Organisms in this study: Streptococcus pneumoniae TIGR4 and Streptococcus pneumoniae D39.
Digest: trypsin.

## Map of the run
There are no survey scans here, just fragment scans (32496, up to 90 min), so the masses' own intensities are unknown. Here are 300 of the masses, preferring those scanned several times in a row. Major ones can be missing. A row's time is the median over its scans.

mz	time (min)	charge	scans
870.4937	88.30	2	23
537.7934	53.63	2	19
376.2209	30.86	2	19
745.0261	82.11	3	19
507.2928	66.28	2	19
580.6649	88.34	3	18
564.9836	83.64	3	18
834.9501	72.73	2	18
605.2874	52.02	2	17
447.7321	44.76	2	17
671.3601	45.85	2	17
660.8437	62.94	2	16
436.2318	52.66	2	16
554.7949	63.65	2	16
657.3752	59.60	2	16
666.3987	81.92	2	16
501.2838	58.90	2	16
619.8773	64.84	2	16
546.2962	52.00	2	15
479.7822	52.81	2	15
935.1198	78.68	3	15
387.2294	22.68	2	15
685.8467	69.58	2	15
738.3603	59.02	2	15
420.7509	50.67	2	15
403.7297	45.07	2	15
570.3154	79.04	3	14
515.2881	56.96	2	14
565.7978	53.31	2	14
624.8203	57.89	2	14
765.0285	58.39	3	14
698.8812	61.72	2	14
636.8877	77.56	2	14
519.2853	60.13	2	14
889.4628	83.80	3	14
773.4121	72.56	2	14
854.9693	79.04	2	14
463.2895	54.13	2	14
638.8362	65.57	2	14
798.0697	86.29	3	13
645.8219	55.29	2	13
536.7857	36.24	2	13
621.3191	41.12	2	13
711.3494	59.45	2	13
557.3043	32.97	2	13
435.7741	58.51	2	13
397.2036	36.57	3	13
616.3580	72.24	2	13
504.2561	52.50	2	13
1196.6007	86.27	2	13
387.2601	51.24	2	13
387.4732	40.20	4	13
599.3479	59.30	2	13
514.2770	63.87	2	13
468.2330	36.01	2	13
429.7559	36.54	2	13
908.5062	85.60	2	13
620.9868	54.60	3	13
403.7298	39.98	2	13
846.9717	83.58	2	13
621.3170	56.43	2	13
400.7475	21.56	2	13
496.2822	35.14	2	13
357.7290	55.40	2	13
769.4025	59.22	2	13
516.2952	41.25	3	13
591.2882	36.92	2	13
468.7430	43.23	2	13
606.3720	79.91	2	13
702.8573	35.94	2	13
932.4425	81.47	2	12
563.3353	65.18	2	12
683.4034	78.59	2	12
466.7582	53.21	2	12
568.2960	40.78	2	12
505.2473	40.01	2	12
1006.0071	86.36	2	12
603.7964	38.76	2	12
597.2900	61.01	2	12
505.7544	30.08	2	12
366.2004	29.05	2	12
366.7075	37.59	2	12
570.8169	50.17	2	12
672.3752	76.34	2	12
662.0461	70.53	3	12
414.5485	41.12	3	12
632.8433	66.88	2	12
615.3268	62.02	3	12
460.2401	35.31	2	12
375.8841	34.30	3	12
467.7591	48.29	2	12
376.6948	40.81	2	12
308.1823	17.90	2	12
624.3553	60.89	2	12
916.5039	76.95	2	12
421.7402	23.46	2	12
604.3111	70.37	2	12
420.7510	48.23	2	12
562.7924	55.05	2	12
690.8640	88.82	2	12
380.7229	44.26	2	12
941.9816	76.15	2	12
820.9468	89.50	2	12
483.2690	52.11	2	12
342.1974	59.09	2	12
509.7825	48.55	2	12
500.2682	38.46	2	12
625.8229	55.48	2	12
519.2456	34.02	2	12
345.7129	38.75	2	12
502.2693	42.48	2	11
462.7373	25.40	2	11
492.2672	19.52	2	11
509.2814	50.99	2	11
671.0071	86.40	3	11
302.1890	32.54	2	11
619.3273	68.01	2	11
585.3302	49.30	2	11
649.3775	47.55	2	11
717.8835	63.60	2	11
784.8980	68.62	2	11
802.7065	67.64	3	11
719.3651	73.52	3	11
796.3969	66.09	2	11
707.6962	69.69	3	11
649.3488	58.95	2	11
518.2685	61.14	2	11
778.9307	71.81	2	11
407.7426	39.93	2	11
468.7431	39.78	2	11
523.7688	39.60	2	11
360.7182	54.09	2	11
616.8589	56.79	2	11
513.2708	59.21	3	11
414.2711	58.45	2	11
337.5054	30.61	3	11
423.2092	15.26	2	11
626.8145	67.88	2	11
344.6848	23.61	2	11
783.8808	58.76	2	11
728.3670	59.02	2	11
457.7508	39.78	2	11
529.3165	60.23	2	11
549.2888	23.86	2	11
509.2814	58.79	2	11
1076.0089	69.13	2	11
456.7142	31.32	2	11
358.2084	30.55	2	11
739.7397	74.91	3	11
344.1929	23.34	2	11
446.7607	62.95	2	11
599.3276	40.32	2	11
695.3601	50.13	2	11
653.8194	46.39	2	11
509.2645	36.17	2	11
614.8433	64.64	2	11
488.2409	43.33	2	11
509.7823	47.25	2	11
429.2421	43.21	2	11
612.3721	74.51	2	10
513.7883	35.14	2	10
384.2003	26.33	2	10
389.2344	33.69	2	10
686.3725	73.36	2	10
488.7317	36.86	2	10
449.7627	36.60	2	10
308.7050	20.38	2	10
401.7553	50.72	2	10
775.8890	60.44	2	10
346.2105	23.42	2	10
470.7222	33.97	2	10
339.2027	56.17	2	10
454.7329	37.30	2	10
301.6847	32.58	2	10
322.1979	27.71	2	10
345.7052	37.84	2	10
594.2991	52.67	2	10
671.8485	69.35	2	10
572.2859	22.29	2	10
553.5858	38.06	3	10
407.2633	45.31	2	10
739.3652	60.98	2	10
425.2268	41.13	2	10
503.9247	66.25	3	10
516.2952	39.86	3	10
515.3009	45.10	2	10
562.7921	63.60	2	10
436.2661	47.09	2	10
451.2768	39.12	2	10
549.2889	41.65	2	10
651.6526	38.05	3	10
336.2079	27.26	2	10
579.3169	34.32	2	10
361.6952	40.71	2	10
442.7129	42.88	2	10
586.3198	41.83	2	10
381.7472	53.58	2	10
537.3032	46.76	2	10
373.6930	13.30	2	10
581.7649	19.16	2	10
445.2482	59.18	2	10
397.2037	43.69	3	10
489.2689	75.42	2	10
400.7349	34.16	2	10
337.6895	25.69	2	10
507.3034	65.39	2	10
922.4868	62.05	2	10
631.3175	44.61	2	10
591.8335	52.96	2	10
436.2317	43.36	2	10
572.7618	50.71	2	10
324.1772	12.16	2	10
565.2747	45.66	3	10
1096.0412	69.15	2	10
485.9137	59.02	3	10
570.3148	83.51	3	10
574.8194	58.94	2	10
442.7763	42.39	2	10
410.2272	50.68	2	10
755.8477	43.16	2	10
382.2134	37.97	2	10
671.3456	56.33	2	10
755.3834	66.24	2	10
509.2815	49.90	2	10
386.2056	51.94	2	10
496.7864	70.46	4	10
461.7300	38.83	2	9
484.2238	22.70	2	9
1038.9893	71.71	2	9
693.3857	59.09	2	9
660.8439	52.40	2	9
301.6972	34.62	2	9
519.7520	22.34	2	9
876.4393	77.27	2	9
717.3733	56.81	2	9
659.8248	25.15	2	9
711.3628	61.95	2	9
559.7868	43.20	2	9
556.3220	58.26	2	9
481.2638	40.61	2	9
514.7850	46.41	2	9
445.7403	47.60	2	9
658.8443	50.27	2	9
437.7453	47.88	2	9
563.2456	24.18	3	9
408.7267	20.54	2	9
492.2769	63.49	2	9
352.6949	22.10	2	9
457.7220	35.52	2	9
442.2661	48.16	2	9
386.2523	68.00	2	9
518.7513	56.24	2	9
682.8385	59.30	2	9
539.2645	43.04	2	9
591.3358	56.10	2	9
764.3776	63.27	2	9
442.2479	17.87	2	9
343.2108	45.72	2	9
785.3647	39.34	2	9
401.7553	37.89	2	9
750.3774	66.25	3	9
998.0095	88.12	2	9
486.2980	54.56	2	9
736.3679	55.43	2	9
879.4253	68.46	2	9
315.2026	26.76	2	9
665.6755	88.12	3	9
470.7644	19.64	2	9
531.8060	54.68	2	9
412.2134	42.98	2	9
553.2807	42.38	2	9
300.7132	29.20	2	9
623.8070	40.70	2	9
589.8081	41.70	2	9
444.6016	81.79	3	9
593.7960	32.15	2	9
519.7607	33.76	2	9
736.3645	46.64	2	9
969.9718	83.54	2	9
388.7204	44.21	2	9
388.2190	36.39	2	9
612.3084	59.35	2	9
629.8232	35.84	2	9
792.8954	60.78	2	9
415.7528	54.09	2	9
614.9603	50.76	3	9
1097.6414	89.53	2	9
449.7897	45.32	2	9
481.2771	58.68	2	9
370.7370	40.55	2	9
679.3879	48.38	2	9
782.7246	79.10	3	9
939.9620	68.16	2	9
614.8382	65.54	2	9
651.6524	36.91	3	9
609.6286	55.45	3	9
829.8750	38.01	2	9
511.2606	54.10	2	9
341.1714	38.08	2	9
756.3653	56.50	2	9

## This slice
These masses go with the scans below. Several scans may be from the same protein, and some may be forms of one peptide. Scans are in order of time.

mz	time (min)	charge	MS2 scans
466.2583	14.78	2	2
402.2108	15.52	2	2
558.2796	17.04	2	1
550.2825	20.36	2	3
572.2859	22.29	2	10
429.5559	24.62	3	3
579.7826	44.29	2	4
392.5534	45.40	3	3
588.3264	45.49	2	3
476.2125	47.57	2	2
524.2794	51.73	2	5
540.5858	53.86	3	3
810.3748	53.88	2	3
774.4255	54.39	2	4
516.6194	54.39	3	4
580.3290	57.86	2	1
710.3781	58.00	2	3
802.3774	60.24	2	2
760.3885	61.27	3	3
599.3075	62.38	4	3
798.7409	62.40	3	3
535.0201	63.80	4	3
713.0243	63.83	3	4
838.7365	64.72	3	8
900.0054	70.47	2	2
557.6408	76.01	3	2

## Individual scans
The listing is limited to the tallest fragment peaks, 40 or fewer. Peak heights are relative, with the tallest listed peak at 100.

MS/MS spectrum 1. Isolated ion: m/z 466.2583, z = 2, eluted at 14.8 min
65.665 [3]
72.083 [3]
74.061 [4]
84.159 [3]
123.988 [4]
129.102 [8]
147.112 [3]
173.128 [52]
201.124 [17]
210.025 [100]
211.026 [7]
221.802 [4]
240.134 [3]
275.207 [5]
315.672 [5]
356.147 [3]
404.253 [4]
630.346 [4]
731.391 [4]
Matches:
* TVTPEEKK [firm, 99%]
Identified fragments: 72.083: immonium V, 74.061: a1, 129.102: y1-H2O, 147.112: y1, 173.128: a2, 201.124: b2, 275.207: y2, 315.672: y5++, 356.147: internal PEE, 404.253: y3, 630.346: y5, 731.391: y6

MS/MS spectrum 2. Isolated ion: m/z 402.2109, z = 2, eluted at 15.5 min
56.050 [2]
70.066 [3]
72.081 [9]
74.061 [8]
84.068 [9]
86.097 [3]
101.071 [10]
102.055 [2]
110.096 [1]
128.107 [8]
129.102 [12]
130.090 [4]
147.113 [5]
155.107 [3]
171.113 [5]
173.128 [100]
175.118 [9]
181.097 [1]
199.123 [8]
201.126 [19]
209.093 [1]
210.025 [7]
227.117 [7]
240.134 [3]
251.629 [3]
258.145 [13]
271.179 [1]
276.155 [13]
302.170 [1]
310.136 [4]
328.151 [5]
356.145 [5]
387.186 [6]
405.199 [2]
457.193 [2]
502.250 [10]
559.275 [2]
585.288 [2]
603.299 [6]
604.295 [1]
Compared with scan 1, this peptide measures about 128.09 Da lighter. Recurring here: scan 1's b2 and y1. Shifted by that mass, divided by the ion's charge: scan 1's y3 to 276.155 (y2 here), y5 to 502.250 (y4 here), y5++ to 251.629 (y4++ here), y6 to 603.299 (y5 here).
Matches:
* TVTPEEK [firm, 99%]
Identified fragments: 70.066: immonium P, 72.081: immonium V, 74.061: a1, 102.055: immonium E, 129.102: y1-H2O, 147.113: y1, 173.128: a2, 201.126: b2, 251.629: y4++, 258.145: y2-H2O, 276.155: y2, 302.170: b3, 328.151: internal TPE, 356.145: internal PEE, 387.186: y3-H2O, 405.199: y3, 457.193: internal TPEE, 502.250: y4, 585.288: y5-H2O, 603.299: y5

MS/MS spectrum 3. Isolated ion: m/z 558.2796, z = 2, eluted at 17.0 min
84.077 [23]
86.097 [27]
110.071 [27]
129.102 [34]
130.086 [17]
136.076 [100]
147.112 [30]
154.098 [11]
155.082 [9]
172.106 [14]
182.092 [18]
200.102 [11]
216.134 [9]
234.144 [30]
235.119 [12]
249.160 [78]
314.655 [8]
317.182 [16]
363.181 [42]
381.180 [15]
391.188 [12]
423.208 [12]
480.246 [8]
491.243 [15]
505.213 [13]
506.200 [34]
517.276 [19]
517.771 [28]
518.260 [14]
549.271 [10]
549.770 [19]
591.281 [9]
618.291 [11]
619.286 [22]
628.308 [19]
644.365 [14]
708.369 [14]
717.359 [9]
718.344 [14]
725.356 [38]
Matches:
* QAAHDIVM(ox)SK [firm, 99%]
Identified fragments: 86.097: immonium L/I, 110.071: immonium H, 129.102: y1-H2O, 130.086: y1-NH3, 147.112: y1, 172.106: a2, 182.092: b2-H2O, 200.102: b2, 216.134: y2-H2O, 234.144: y2, 317.182: y3-CH4SO, 381.180: y3, 423.208: y7++, 480.246: y4, 505.213: b5-H2O, 506.200: b5-NH3, 549.271: precursor-H2O++, 549.770: precursor-NH3++, 618.291: b6-H2O, 619.286: b6-NH3, 708.369: y6, 717.359: b7-H2O, 718.344: b7-NH3

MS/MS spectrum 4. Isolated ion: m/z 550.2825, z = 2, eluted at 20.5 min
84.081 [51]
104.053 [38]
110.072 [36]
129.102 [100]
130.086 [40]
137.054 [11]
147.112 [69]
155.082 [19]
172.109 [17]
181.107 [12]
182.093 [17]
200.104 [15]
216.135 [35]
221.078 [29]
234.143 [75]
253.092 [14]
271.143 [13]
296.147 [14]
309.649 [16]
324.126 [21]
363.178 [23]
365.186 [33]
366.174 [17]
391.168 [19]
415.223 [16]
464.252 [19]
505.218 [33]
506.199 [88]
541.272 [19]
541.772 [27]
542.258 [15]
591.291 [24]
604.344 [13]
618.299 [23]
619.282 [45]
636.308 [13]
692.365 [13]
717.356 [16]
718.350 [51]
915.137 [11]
Against scan 3, this peptide measures about 15.99 Da lighter. The peaks in common include that scan's b2, y1 and y2. Moved by the same mass: scan 3's y3 to 365.186, y4 to 464.252, y6 to 692.365.
Matches:
* QAAHDIVMSK [firm, 99%]
Identified fragments: 84.081: immonium K-NH3, 104.053: immonium M, 110.072: immonium H, 129.102: y1-H2O, 130.086: y1-NH3, 147.112: y1, 172.109: a2, 182.093: b2-H2O, 200.104: b2, 216.135: y2-H2O, 234.143: y2, 253.092: internal HD, 271.143: b3, 309.649: b6-H2O++, 365.186: y3, 366.174: internal HDI, 391.168: b4-NH3, 415.223: y7++, 464.252: y4, 505.218: b5-H2O, 506.199: b5-NH3, 541.272: precursor-H2O++, 541.772: precursor-NH3++, 618.299: b6-H2O, 619.282: b6-NH3, 636.308: b6, 692.365: y6, 717.356: b7-H2O, 718.350: b7-NH3

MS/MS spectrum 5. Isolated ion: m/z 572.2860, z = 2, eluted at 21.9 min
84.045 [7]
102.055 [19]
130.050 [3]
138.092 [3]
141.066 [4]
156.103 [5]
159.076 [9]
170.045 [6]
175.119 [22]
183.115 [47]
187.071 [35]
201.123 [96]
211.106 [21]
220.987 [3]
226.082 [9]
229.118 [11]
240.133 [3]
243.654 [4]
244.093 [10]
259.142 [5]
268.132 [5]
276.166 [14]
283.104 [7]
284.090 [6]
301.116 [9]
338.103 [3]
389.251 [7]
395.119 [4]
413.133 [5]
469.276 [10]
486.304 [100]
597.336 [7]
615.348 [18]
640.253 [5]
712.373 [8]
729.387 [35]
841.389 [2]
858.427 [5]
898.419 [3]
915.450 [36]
Matches:
* EVGENEPLTR [firm, 99%]
Identified fragments: 84.045: immonium E-H2O, 102.055: a1, 159.076: internal GE-CO, 175.119: y1, 187.071: internal GE, 201.123: a2, 211.106: b2-H2O, 226.082: internal EN-H2O, 229.118: b2, 244.093: internal EN, 259.142: y2-NH3, 268.132: b3-H2O, 276.166: y2, 283.104: internal GEN-H2O, 301.116: internal GEN, 389.251: y3, 469.276: y4-NH3, 486.304: y4, 597.336: y5-H2O, 615.348: y5, 640.253: b6-H2O, 712.373: y6-NH3, 729.387: y6, 858.427: y7, 898.419: y8-NH3, 915.450: y8

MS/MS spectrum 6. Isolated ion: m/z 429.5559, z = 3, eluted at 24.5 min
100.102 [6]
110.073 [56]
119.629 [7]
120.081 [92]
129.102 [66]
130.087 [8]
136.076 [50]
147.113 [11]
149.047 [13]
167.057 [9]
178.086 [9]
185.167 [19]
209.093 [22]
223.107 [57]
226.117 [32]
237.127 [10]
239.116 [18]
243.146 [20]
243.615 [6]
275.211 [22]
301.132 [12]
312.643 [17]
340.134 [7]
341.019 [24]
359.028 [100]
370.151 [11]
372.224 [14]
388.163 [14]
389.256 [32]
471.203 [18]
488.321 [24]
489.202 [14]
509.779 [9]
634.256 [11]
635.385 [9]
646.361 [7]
Matches:
* SYHTYFVNKK [firm, 99%]
Identified fragments: 110.073: immonium H, 120.081: immonium F, 129.102: y1-H2O, 130.087: y1-NH3, 136.076: immonium Y, 147.113: y1, 223.107: a2, 239.116: internal HT, 243.146: internal NK, 275.211: y2, 301.132: internal YH, 370.151: b3-H2O, 372.224: y3-NH3, 388.163: b3, 389.256: y3, 471.203: b4-H2O, 488.321: y4, 489.202: b4, 509.779: y8-H2O++, 634.256: b5-H2O, 635.385: y5

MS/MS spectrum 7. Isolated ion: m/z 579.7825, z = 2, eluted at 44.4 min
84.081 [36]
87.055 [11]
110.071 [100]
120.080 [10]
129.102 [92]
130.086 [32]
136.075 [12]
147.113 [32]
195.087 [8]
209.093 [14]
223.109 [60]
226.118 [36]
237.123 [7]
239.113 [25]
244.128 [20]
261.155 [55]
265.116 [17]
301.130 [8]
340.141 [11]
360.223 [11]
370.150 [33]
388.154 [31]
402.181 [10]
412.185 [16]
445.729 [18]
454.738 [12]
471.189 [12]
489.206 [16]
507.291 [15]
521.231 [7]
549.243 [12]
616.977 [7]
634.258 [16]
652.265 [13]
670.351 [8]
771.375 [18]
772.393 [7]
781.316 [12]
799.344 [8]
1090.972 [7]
Against scan 6, this peptide measures about 128.10 Da lighter. Shared peaks include that scan's b3, b4 and y1. Shifted by that mass: that scan's y3 to 261.155 (y2 here), y4 to 360.223 (y3 here), y5 to 507.291 (y4 here).
Matches:
* SYHTYFVNK [firm, 99%]
Identified fragments: 84.081: immonium K-NH3, 87.055: immonium N, 110.071: immonium H, 120.080: immonium F, 129.102: y1-H2O, 130.086: y1-NH3, 136.075: immonium Y, 147.113: y1, 223.109: a2, 237.123: internal TY-CO, 239.113: internal HT, 244.128: y2-NH3, 261.155: y2, 265.116: internal TY, 301.130: internal YH, 360.223: y3, 370.150: b3-H2O, 388.154: b3, 412.185: internal TYF, 445.729: y7-H2O++, 454.738: y7++, 489.206: b4, 507.291: y4, 549.243: internal HTYF, 634.258: b5-H2O, 652.265: b5, 670.351: y5, 781.316: b6-H2O, 799.344: b6

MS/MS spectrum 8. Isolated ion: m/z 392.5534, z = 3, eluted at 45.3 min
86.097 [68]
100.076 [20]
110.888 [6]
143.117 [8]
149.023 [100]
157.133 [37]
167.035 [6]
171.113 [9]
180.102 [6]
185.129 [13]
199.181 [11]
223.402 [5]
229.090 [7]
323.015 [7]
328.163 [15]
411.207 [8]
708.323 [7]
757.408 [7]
Matches:
* ALVALEEM(ox)RK [good, 90%]
Identified fragments: 86.097: immonium L/I, 157.133: a2, 185.129: b2, 411.207: y6++, 708.323: y5

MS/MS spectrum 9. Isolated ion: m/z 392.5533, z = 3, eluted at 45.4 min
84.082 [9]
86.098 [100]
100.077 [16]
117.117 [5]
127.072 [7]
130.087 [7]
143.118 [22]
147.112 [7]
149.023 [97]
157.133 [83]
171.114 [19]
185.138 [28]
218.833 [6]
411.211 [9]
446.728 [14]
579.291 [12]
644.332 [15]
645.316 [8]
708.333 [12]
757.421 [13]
Matches:
* ALVALEEM(ox)RK [firm, 99%]
Identified fragments: 84.082: immonium K-NH3, 86.098: immonium L/I, 130.087: y1-NH3, 143.118: internal VA-CO, 147.112: y1, 157.133: a2, 171.114: internal VA, 411.211: y6++, 446.728: y7++, 579.291: y4, 644.332: y5-CH4SO, 708.333: y5, 757.421: y6-CH4SO

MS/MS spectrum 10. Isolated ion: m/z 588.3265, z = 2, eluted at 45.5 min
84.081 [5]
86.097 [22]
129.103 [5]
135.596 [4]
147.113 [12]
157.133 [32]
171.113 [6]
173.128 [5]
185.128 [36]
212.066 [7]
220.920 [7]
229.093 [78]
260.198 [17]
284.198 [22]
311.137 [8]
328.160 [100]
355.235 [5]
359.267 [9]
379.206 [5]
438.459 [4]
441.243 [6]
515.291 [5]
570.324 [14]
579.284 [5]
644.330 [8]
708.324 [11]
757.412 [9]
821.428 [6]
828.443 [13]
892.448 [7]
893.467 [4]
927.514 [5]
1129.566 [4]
Same neutral mass as scan 9, in a different charge state and at about the same time. Shared peaks include scan 9's y1, y4 and y5.
Matches:
* ALVALEEM(ox)RK [firm, 99%]
Identified fragments: 84.081: immonium K-NH3, 86.097: immonium L/I, 129.103: y1-H2O, 147.113: y1, 157.133: a2, 185.128: b2, 284.198: b3, 355.235: b4, 515.291: y4-CH4SO, 579.284: y4, 708.324: y5, 821.428: y6, 892.448: y7

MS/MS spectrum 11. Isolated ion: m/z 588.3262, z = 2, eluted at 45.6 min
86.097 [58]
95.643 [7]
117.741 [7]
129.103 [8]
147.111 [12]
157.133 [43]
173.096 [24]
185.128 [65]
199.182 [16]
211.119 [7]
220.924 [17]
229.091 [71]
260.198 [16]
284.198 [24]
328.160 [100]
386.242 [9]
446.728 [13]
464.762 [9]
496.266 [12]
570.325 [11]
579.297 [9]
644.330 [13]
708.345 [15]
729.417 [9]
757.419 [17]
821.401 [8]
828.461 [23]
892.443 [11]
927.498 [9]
Same neutral mass as scan 9, at another charge and at about the same time. Recurring here: scan 9's y1, y4, y5 and y7++.
Matches:
* ALVALEEM(ox)RK [firm, 99%]
Identified fragments: 86.097: immonium L/I, 129.103: y1-H2O, 147.111: y1, 157.133: a2, 185.128: b2, 284.198: b3, 446.728: y7++, 496.266: y8++, 579.297: y4, 708.345: y5, 757.419: y6-CH4SO, 828.461: y7-CH4SO, 892.443: y7

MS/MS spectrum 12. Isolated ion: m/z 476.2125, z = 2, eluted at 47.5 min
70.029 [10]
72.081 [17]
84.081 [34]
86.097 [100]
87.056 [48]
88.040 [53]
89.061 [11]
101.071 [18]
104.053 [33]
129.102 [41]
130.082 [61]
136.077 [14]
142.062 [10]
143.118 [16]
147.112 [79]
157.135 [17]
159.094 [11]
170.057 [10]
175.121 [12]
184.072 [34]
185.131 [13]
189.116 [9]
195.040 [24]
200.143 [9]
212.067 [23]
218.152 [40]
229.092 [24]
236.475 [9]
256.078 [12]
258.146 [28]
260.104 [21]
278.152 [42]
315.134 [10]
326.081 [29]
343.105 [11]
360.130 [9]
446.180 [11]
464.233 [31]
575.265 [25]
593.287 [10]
Matches:
* NNMQWMK [good, 95%]
Identified fragments: 84.081: immonium K-NH3, 87.056: a1, 101.071: immonium Q, 104.053: immonium M, 129.102: y1-H2O, 147.112: y1, 159.094: immonium W, 212.067: b2-NH3, 229.092: b2, 278.152: y2, 343.105: b3-NH3, 360.130: b3, 464.233: y3, 575.265: y4-NH3

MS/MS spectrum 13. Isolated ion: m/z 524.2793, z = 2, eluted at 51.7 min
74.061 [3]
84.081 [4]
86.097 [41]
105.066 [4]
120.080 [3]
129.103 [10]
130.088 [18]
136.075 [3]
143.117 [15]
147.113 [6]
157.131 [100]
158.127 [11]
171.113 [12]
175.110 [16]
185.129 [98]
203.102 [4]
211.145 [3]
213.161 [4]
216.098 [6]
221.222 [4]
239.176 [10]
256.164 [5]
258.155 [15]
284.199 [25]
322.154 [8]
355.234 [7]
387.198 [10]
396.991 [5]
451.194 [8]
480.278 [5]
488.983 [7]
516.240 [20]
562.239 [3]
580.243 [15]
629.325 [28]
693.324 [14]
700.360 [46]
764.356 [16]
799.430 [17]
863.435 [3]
Against scan 11, the neutral mass is about 128.09 Da lighter. The peaks in common include scan 11's b2 and b3. Shifted by that mass: scan 11's y4 to 451.194 (y3 here), y5 to 580.243 (y4 here), y7 to 764.356 (y6 here).
Matches:
* ALVALEEM(ox)R [firm, 99%]
Identified fragments: 86.097: immonium L/I, 143.117: internal VA-CO, 157.131: a2, 171.113: internal VA, 185.129: b2, 213.161: internal LV, 258.155: y2-CH4SO, 284.199: b3, 322.154: y2, 355.234: b4, 387.198: y3-CH4SO, 451.194: y3, 516.240: y4-CH4SO, 562.239: y4-H2O, 580.243: y4, 629.325: y5-CH4SO, 693.324: y5, 700.360: y6-CH4SO, 764.356: y6, 799.430: y7-CH4SO, 863.435: y7

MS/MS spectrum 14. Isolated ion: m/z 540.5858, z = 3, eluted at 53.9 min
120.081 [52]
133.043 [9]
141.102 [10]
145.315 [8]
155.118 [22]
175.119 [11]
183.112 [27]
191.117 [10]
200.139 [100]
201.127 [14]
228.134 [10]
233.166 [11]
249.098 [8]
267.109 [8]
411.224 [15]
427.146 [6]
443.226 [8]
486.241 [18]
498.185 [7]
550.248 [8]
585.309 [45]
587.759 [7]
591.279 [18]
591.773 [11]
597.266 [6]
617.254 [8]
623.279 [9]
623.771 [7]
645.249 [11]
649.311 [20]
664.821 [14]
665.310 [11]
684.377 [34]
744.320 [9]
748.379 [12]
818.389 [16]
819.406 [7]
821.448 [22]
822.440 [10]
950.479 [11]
Matches:
* NLFAC(cam)EHVVNNM(ox)R [firm, 99%]
Identified fragments: 120.081: immonium F, 133.043: immonium C(cam), 175.119: y1, 200.139: a2, 228.134: b2, 267.109: y4-NH3++, 411.224: y7-CH4SO++, 443.226: y7++, 486.241: y4-CH4SO, 550.248: y4, 585.309: y5-CH4SO, 587.759: y9++, 591.279: y10-CH4SO++, 623.279: y10++, 649.311: y5, 684.377: y6-CH4SO, 748.379: y6, 950.479: y8-CH4SO

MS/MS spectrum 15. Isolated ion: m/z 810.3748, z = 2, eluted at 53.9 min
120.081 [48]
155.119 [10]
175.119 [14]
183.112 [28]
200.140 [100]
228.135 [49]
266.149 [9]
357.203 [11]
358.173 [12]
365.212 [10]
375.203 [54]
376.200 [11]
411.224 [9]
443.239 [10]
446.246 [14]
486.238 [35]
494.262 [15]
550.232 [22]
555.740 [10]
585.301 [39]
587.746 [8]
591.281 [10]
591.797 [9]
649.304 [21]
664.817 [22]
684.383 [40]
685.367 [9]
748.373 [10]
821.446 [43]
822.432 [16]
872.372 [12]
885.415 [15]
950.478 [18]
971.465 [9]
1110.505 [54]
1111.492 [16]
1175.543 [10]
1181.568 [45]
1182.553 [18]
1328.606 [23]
Same neutral mass as scan 14, at another charge and at about the same time. The peaks in common include scan 14's b2, y1, y5 and y6.
Matches:
* NLFAC(cam)EHVVNNM(ox)R [firm, 99%]
Identified fragments: 120.081: immonium F, 175.119: y1, 200.140: a2, 228.135: b2, 358.173: b3-NH3, 375.203: b3, 446.246: b4, 550.232: y4, 649.304: y5, 684.383: y6-CH4SO, 748.373: y6, 872.372: b7, 950.478: y8-CH4SO, 1110.505: y9-CH4SO

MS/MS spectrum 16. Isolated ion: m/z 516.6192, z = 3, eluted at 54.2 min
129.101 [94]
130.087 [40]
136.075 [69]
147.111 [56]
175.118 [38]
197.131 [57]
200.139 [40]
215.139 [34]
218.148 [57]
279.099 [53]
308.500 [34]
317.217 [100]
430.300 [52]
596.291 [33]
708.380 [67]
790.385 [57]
Matches:
* KLNQEQVDYIVAK [good, 90%]
Identified fragments: 129.101: y1-H2O, 130.087: y1-NH3, 136.075: immonium Y, 147.111: y1, 200.139: y2-H2O, 218.148: y2, 317.217: y3, 430.300: y4, 596.291: b5-NH3, 708.380: y6

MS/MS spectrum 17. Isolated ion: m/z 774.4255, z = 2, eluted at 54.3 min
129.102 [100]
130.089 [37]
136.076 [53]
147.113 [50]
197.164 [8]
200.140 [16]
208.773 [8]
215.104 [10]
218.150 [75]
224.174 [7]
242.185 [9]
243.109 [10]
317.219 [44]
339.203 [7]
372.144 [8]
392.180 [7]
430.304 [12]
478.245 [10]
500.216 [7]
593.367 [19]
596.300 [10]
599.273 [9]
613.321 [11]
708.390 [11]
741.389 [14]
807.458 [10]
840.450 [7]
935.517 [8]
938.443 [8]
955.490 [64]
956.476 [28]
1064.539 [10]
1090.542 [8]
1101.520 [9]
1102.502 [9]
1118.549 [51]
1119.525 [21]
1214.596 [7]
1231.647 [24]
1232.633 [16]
The same neutral mass as scan 16, in a different charge state and at about the same time. Recurring here: scan 16's y1, y2, y3, y4 and y6.
Matches:
* KLNQEQVDYIVAK [firm, 99%]
Identified fragments: 129.102: y1-H2O, 136.076: immonium Y, 147.113: y1, 200.140: y2-H2O, 215.104: internal VD, 218.150: y2, 224.174: b2-H2O, 242.185: b2, 243.109: internal NQ, 317.219: y3, 339.203: b3-NH3, 392.180: internal DYI, 430.304: y4, 478.245: b8++, 593.367: y5, 596.300: b5-NH3, 613.321: b5, 708.390: y6, 741.389: b6, 807.458: y7, 840.450: b7, 935.517: y8, 938.443: b8-NH3, 955.490: b8, 1101.520: b9-NH3, 1118.549: b9, 1214.596: b10-NH3, 1231.647: b10

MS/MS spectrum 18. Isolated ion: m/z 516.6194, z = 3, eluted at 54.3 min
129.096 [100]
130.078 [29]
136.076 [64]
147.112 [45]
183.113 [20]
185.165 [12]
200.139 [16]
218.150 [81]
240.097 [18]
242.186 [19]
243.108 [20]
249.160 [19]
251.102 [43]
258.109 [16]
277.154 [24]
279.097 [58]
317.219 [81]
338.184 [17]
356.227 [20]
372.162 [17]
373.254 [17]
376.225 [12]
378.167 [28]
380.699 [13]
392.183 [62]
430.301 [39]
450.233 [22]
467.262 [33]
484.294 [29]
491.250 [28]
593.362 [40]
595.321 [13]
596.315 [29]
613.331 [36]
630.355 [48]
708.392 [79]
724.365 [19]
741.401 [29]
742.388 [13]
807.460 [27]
The same neutral mass as scan 17, in a different charge state and at about the same time. The peaks in common include that scan's b6, y1, y2, y3, y4, y5, y6 and y7.
Matches:
* KLNQEQVDYIVAK [firm, 99%]
Identified fragments: 136.076: immonium Y, 147.112: y1, 200.139: y2-H2O, 218.150: y2, 240.097: internal QE-H2O, 242.186: b2, 243.108: internal NQ, 249.160: internal YI-CO, 251.102: internal DY-CO, 258.109: internal QE, 277.154: internal YI, 279.097: internal DY, 317.219: y3, 356.227: b3, 376.225: internal YIV, 378.167: internal VDY, 392.183: internal DYI, 430.301: y4, 467.262: b4-NH3, 484.294: b4, 491.250: internal VDYI, 593.362: y5, 595.321: b5-H2O, 613.331: b5, 708.392: y6, 724.365: b6-NH3, 741.401: b6, 807.460: y7

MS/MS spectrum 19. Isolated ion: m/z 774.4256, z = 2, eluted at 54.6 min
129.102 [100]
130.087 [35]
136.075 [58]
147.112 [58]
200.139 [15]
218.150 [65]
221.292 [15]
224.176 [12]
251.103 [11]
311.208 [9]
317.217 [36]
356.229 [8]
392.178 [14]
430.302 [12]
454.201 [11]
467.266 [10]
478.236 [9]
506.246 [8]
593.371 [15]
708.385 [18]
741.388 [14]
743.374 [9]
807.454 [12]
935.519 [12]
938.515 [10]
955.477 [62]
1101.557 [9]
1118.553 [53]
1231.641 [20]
The same precursor as scan 17 and at about the same time. Shared peaks include that scan's y1, y2, y3, y4, y5, y6, y7 and y8.
Matches:
* KLNQEQVDYIVAK [firm, 99%]
Identified fragments: 129.102: y1-H2O, 130.087: y1-NH3, 136.075: immonium Y, 147.112: y1, 200.139: y2-H2O, 218.150: y2, 224.176: b2-H2O, 317.217: y3, 356.229: b3, 430.302: y4, 467.266: b4-NH3, 593.371: y5, 708.385: y6, 741.388: b6, 807.454: y7, 935.519: y8, 955.477: b8, 1118.553: b9, 1231.641: b10

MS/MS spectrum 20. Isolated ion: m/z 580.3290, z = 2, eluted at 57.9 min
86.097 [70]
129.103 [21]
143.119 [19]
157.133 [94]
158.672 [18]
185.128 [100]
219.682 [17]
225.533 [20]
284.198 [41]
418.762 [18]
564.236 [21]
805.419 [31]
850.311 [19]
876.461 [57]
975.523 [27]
Against scan 11, the neutral mass is about 15.99 Da lighter. Recurring here: scan 11's b2 and b3. Shifted by that mass: scan 11's y7 to 876.461.
Matches:
* ALVALEEMRK [good, 90%]
Identified fragments: 86.097: immonium L/I, 129.103: y1-H2O, 157.133: a2, 185.128: b2, 284.198: b3, 805.419: y6, 876.461: y7, 975.523: y8

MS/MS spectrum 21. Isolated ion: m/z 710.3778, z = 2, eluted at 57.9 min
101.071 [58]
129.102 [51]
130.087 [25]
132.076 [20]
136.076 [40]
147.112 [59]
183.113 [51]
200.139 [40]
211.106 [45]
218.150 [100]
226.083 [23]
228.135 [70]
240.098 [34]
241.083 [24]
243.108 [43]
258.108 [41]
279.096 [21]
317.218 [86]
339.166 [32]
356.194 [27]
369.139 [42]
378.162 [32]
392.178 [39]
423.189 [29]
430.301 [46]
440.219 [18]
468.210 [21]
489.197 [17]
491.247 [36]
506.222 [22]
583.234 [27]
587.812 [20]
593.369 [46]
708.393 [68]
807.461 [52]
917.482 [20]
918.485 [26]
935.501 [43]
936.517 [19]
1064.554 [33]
Relative to scan 16, this peptide measures about 128.09 Da lighter. The peaks in common include that scan's y1, y2, y3, y4 and y6.
Matches:
* LNQEQVDYIVAK [firm, 99%]
Identified fragments: 101.071: immonium Q, 129.102: y1-H2O, 130.087: y1-NH3, 136.076: immonium Y, 147.112: y1, 200.139: a2, 211.106: b2-NH3, 218.150: y2, 228.135: b2, 240.098: internal QE-H2O, 243.108: internal NQ, 258.108: internal QE, 279.096: internal DY, 317.218: y3, 339.166: b3-NH3, 356.194: b3, 430.301: y4, 468.210: b4-NH3, 491.247: internal VDYI, 506.222: internal QVDY, 587.812: y10-H2O++, 593.369: y5, 708.393: y6, 807.461: y7, 918.485: y8-NH3, 1064.554: y9

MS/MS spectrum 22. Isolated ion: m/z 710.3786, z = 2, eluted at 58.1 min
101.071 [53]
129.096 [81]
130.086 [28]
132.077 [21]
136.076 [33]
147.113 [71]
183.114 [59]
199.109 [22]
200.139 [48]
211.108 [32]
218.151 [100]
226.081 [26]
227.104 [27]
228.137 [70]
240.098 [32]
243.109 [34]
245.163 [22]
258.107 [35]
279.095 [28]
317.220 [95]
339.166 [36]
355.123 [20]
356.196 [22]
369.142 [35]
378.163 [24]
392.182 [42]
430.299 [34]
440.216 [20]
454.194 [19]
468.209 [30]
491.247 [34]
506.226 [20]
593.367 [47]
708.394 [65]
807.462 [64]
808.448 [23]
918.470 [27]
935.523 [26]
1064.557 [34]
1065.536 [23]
The same precursor as scan 21 and at about the same time. Shared peaks include scan 21's y1, y2, y3, y4, y5, y6, y7 and y9.
Matches:
* LNQEQVDYIVAK [firm, 99%]
Identified fragments: 101.071: immonium Q, 130.086: y1-NH3, 136.076: immonium Y, 147.113: y1, 200.139: a2, 211.108: b2-NH3, 218.151: y2, 228.137: b2, 240.098: internal QE-H2O, 243.109: internal NQ, 258.107: internal QE, 317.220: y3, 339.166: b3-NH3, 356.196: b3, 392.182: internal DYI, 430.299: y4, 468.209: b4-NH3, 506.226: internal QVDY, 593.367: y5, 708.394: y6, 807.462: y7, 935.523: y8, 1064.557: y9

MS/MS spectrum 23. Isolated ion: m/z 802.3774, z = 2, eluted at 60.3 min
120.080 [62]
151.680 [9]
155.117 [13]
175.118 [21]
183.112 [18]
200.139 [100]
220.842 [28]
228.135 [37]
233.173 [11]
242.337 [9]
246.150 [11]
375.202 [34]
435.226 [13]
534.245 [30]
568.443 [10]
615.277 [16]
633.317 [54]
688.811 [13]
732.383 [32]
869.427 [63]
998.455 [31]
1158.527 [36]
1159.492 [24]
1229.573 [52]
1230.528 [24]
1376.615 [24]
Against scan 15, this peptide measures about 15.99 Da lighter. The peaks in common include scan 15's b2, b3 and y1. Shifted by that mass: scan 15's y4 to 534.245, y5 to 633.317, y6 to 732.383.
Matches:
* NLFAC(cam)EHVVNNMR [firm, 99%]
Identified fragments: 120.080: immonium F, 175.118: y1, 200.139: a2, 228.135: b2, 375.202: b3, 435.226: y7++, 534.245: y4, 615.277: y10++, 633.317: y5, 688.811: y11++, 732.383: y6, 869.427: y7, 1158.527: y9, 1229.573: y10, 1376.615: y11

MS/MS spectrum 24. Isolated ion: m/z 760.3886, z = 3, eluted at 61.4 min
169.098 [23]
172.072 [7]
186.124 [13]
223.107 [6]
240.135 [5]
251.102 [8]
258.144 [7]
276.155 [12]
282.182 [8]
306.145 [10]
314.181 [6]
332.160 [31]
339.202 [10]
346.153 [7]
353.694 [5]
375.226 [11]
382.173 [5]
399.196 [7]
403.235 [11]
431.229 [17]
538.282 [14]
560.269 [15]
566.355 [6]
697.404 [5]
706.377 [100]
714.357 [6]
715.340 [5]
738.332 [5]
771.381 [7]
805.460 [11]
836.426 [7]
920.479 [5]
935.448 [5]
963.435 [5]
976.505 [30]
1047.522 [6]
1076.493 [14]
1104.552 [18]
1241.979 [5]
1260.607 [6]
Matches:
* AAYSC(cam)GKPALGVGAGNVPAYVEK [good, 90%]
Identified fragments: 169.098: internal PA, 172.072: internal GN, 186.124: internal GK, 223.107: internal YS-CO, 251.102: internal YS, 258.144: y2-H2O, 276.155: y2, 282.182: internal PAL, 306.145: b3, 332.160: internal PAY, 339.202: internal PALG, 346.153: internal C(cam)GK, 353.694: y6++, 375.226: y3, 431.229: internal VPAY, 538.282: y4, 560.269: internal PAYVE, 706.377: y6, 738.332: b7, 805.460: y7, 976.505: y9, 1104.552: y11

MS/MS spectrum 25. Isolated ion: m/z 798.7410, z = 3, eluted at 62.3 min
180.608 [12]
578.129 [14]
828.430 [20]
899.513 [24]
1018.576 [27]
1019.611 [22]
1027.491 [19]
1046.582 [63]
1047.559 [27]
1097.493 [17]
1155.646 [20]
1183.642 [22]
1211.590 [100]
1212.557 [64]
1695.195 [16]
Matches:
* TRNPIVFAFHPSAQESSAHAAR [tentative, 60%]
* something unlisted [tentative, 40%]
Identified fragments: 899.513: b8, 1027.491: y10, 1046.582: b9, 1097.493: y11-NH3, 1155.646: a10, 1183.642: b10, 1211.590: y12

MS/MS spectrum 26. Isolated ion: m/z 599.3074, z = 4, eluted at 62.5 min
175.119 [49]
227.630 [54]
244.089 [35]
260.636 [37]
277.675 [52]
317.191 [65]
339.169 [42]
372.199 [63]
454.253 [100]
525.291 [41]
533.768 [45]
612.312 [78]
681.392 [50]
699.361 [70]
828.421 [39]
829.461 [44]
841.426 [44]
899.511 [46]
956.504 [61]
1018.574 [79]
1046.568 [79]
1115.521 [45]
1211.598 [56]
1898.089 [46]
Matches:
* TRNPIVFAFHPSAQESSAHAAR [firm, 99%]
Identified fragments: 175.119: y1, 227.630: y4++, 317.191: y3, 372.199: b3, 454.253: y4, 525.291: y5, 612.312: y6, 681.392: b6, 699.361: y7, 899.511: b8, 1046.568: b9, 1211.598: y12

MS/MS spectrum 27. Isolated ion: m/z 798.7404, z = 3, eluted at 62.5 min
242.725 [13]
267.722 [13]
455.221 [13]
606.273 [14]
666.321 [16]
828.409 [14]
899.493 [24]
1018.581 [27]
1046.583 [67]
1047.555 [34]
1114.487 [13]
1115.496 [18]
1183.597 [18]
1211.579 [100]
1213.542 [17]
The same neutral mass as scan 26, at another charge and at about the same time. The peaks in common include scan 26's b8, b9 and y12.
Matches:
* TRNPIVFAFHPSAQESSAHAAR [tentative, 60%]
* something unlisted [tentative, 40%]
Identified fragments: 828.409: y8, 899.493: b8, 1018.581: a9, 1046.583: b9, 1211.579: y12

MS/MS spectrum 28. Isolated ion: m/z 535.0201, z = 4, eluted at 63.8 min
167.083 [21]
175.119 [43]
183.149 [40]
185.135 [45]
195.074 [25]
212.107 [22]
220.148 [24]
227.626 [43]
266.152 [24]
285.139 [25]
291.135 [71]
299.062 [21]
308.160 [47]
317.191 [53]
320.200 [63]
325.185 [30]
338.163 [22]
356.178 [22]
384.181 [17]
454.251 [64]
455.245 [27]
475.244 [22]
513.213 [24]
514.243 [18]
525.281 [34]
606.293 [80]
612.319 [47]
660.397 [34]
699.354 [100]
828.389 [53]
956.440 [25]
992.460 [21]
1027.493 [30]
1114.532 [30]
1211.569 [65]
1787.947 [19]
Compared with scan 26, this peptide measures about 257.15 Da lighter. The peaks in common include scan 26's y1, y3, y4, y4++, y5, y6 and y7.
Matches:
* NPIVFAFHPSAQESSAHAAR [firm, 99%]
Identified fragments: 175.119: y1, 195.074: b2-NH3, 227.626: y4++, 308.160: b3-NH3, 317.191: y3, 325.185: b3, 454.251: y4, 514.243: y10++, 525.281: y5, 606.293: y12++, 612.319: y6, 699.354: y7, 828.389: y8, 956.440: y9, 1027.493: y10, 1114.532: y11, 1211.569: y12

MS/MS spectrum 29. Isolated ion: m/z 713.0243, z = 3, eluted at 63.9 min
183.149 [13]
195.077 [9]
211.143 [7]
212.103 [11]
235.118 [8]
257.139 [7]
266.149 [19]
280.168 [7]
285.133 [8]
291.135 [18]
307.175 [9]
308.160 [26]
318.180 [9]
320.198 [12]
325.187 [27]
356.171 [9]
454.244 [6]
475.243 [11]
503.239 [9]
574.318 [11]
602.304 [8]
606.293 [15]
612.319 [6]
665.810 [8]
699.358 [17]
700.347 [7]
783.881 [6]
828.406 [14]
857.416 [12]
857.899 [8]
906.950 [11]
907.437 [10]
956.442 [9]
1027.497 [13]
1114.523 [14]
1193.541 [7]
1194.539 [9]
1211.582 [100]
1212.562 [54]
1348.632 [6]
The same neutral mass as scan 28, in a different charge state and at about the same time. Recurring here: that scan's y6, y7, y8, y9, y10, y11, y12 and y12++.
Matches:
* NPIVFAFHPSAQESSAHAAR [firm, 99%]
Identified fragments: 183.149: internal PI-CO, 195.077: b2-NH3, 211.143: internal PI, 212.103: b2, 235.118: internal HP, 257.139: internal FH-CO, 285.133: internal FH, 307.175: b3-H2O, 308.160: b3-NH3, 318.180: internal VFA, 325.187: b3, 356.171: internal AFH, 454.244: y4, 503.239: internal FAFH, 606.293: y12++, 612.319: y6, 665.810: y13-H2O++, 699.358: y7, 783.881: y15++, 828.406: y8, 857.416: y16++, 906.950: y17++, 956.442: y9, 1027.497: y10, 1114.523: y11, 1194.539: y12-NH3, 1211.582: y12, 1348.632: y13

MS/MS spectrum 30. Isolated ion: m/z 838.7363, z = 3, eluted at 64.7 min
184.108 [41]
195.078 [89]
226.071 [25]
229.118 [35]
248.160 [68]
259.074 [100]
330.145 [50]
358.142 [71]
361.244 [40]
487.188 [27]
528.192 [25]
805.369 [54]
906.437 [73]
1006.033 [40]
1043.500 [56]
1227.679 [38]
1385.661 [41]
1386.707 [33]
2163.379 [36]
Matches:
* QM(ox)VEFNGLGHSAAIHTADEELTK [tentative, 60%]
* something unlisted [tentative, 40%]
Identified fragments: 229.118: internal VE, 248.160: y2, 259.074: b2-NH3, 358.142: b3-NH3, 361.244: y3, 487.188: b4-NH3, 906.437: y8, 1043.500: y9

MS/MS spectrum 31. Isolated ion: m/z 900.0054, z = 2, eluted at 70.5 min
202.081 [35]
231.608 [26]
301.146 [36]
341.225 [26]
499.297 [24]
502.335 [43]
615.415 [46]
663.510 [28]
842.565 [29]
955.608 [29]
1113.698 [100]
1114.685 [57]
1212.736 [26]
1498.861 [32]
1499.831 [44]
Matches:
* NSVGDNVSAINLLNIKK [good, 90%]
Identified fragments: 202.081: b2, 301.146: b3, 502.335: y4, 615.415: y5, 1113.698: y10, 1498.861: y14

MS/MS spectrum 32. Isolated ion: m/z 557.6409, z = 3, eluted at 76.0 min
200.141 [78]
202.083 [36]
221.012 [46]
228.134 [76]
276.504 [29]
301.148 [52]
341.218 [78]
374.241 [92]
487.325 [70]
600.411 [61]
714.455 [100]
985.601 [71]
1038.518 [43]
Compared with scan 31, the neutral mass is about 128.10 Da lighter. The peaks in common include scan 31's b2 and b3. Moved by the same mass: that scan's y4 to 374.241 (y3 here), y5 to 487.325 (y4 here), y10 to 985.601 (y9 here).
Matches:
* NSVGDNVSAINLLNIK [good, 90%]
Identified fragments: 200.141: internal IN-CO, 202.083: b2, 228.134: internal IN, 301.148: b3, 341.218: internal INL, 374.241: y3, 487.325: y4, 600.411: y5, 714.455: y6, 985.601: y9

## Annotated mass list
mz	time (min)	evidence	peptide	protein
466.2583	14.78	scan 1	TVTPEEKK	adhE
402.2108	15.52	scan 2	TVTPEEK	adhE
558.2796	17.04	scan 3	QAAHDIVM(ox)SK	adhE
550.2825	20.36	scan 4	QAAHDIVMSK	adhE
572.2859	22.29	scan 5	EVGENEPLTR	adhE
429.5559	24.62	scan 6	SYHTYFVNKK	adhE
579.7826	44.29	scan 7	SYHTYFVNK	adhE
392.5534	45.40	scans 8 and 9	ALVALEEM(ox)RK	adhE
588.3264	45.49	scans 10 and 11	ALVALEEM(ox)RK	adhE
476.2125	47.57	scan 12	NNMQWMK	adhE
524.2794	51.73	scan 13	ALVALEEM(ox)R	adhE
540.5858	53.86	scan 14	NLFAC(cam)EHVVNNM(ox)R	adhE
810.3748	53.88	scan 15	NLFAC(cam)EHVVNNM(ox)R	adhE
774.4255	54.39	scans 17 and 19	KLNQEQVDYIVAK	adhE
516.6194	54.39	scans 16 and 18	KLNQEQVDYIVAK	adhE
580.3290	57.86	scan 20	ALVALEEMRK	adhE
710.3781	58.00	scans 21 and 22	LNQEQVDYIVAK	adhE
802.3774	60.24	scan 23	NLFAC(cam)EHVVNNMR	adhE
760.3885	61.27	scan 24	AAYSC(cam)GKPALGVGAGNVPAYVEK	adhE
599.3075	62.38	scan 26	TRNPIVFAFHPSAQESSAHAAR	adhE
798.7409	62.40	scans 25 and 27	TRNPIVFAFHPSAQESSAHAAR (uncertain)	adhE, if the peptide is right
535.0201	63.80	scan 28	NPIVFAFHPSAQESSAHAAR	adhE
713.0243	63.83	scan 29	NPIVFAFHPSAQESSAHAAR	adhE
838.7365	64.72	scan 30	QM(ox)VEFNGLGHSAAIHTADEELTK (uncertain)	adhE, if the peptide is right
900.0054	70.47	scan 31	NSVGDNVSAINLLNIKK	adhE
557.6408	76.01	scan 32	NSVGDNVSAINLLNIK	adhE

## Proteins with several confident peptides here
- Scans 1, 2, 3, 4, 5, 6, 7, 8, 9, 10, 11, 12, 13, 14, 15, 16, 17, 18, 19, 20, 21, 22, 23, 24, 26, 28, 29, 31 and 32: 17 peptides of Aldehyde-alcohol dehydrogenase (adhE, A0A0H2ZM56). These scans cover residues 6-13, 27-48, 80-92, 141-162, 212-234, 240-249, 279-288, 345-354, 443-459 and 465-471 of its 883 residues. Scans 25, 27 and 30 may belong here too.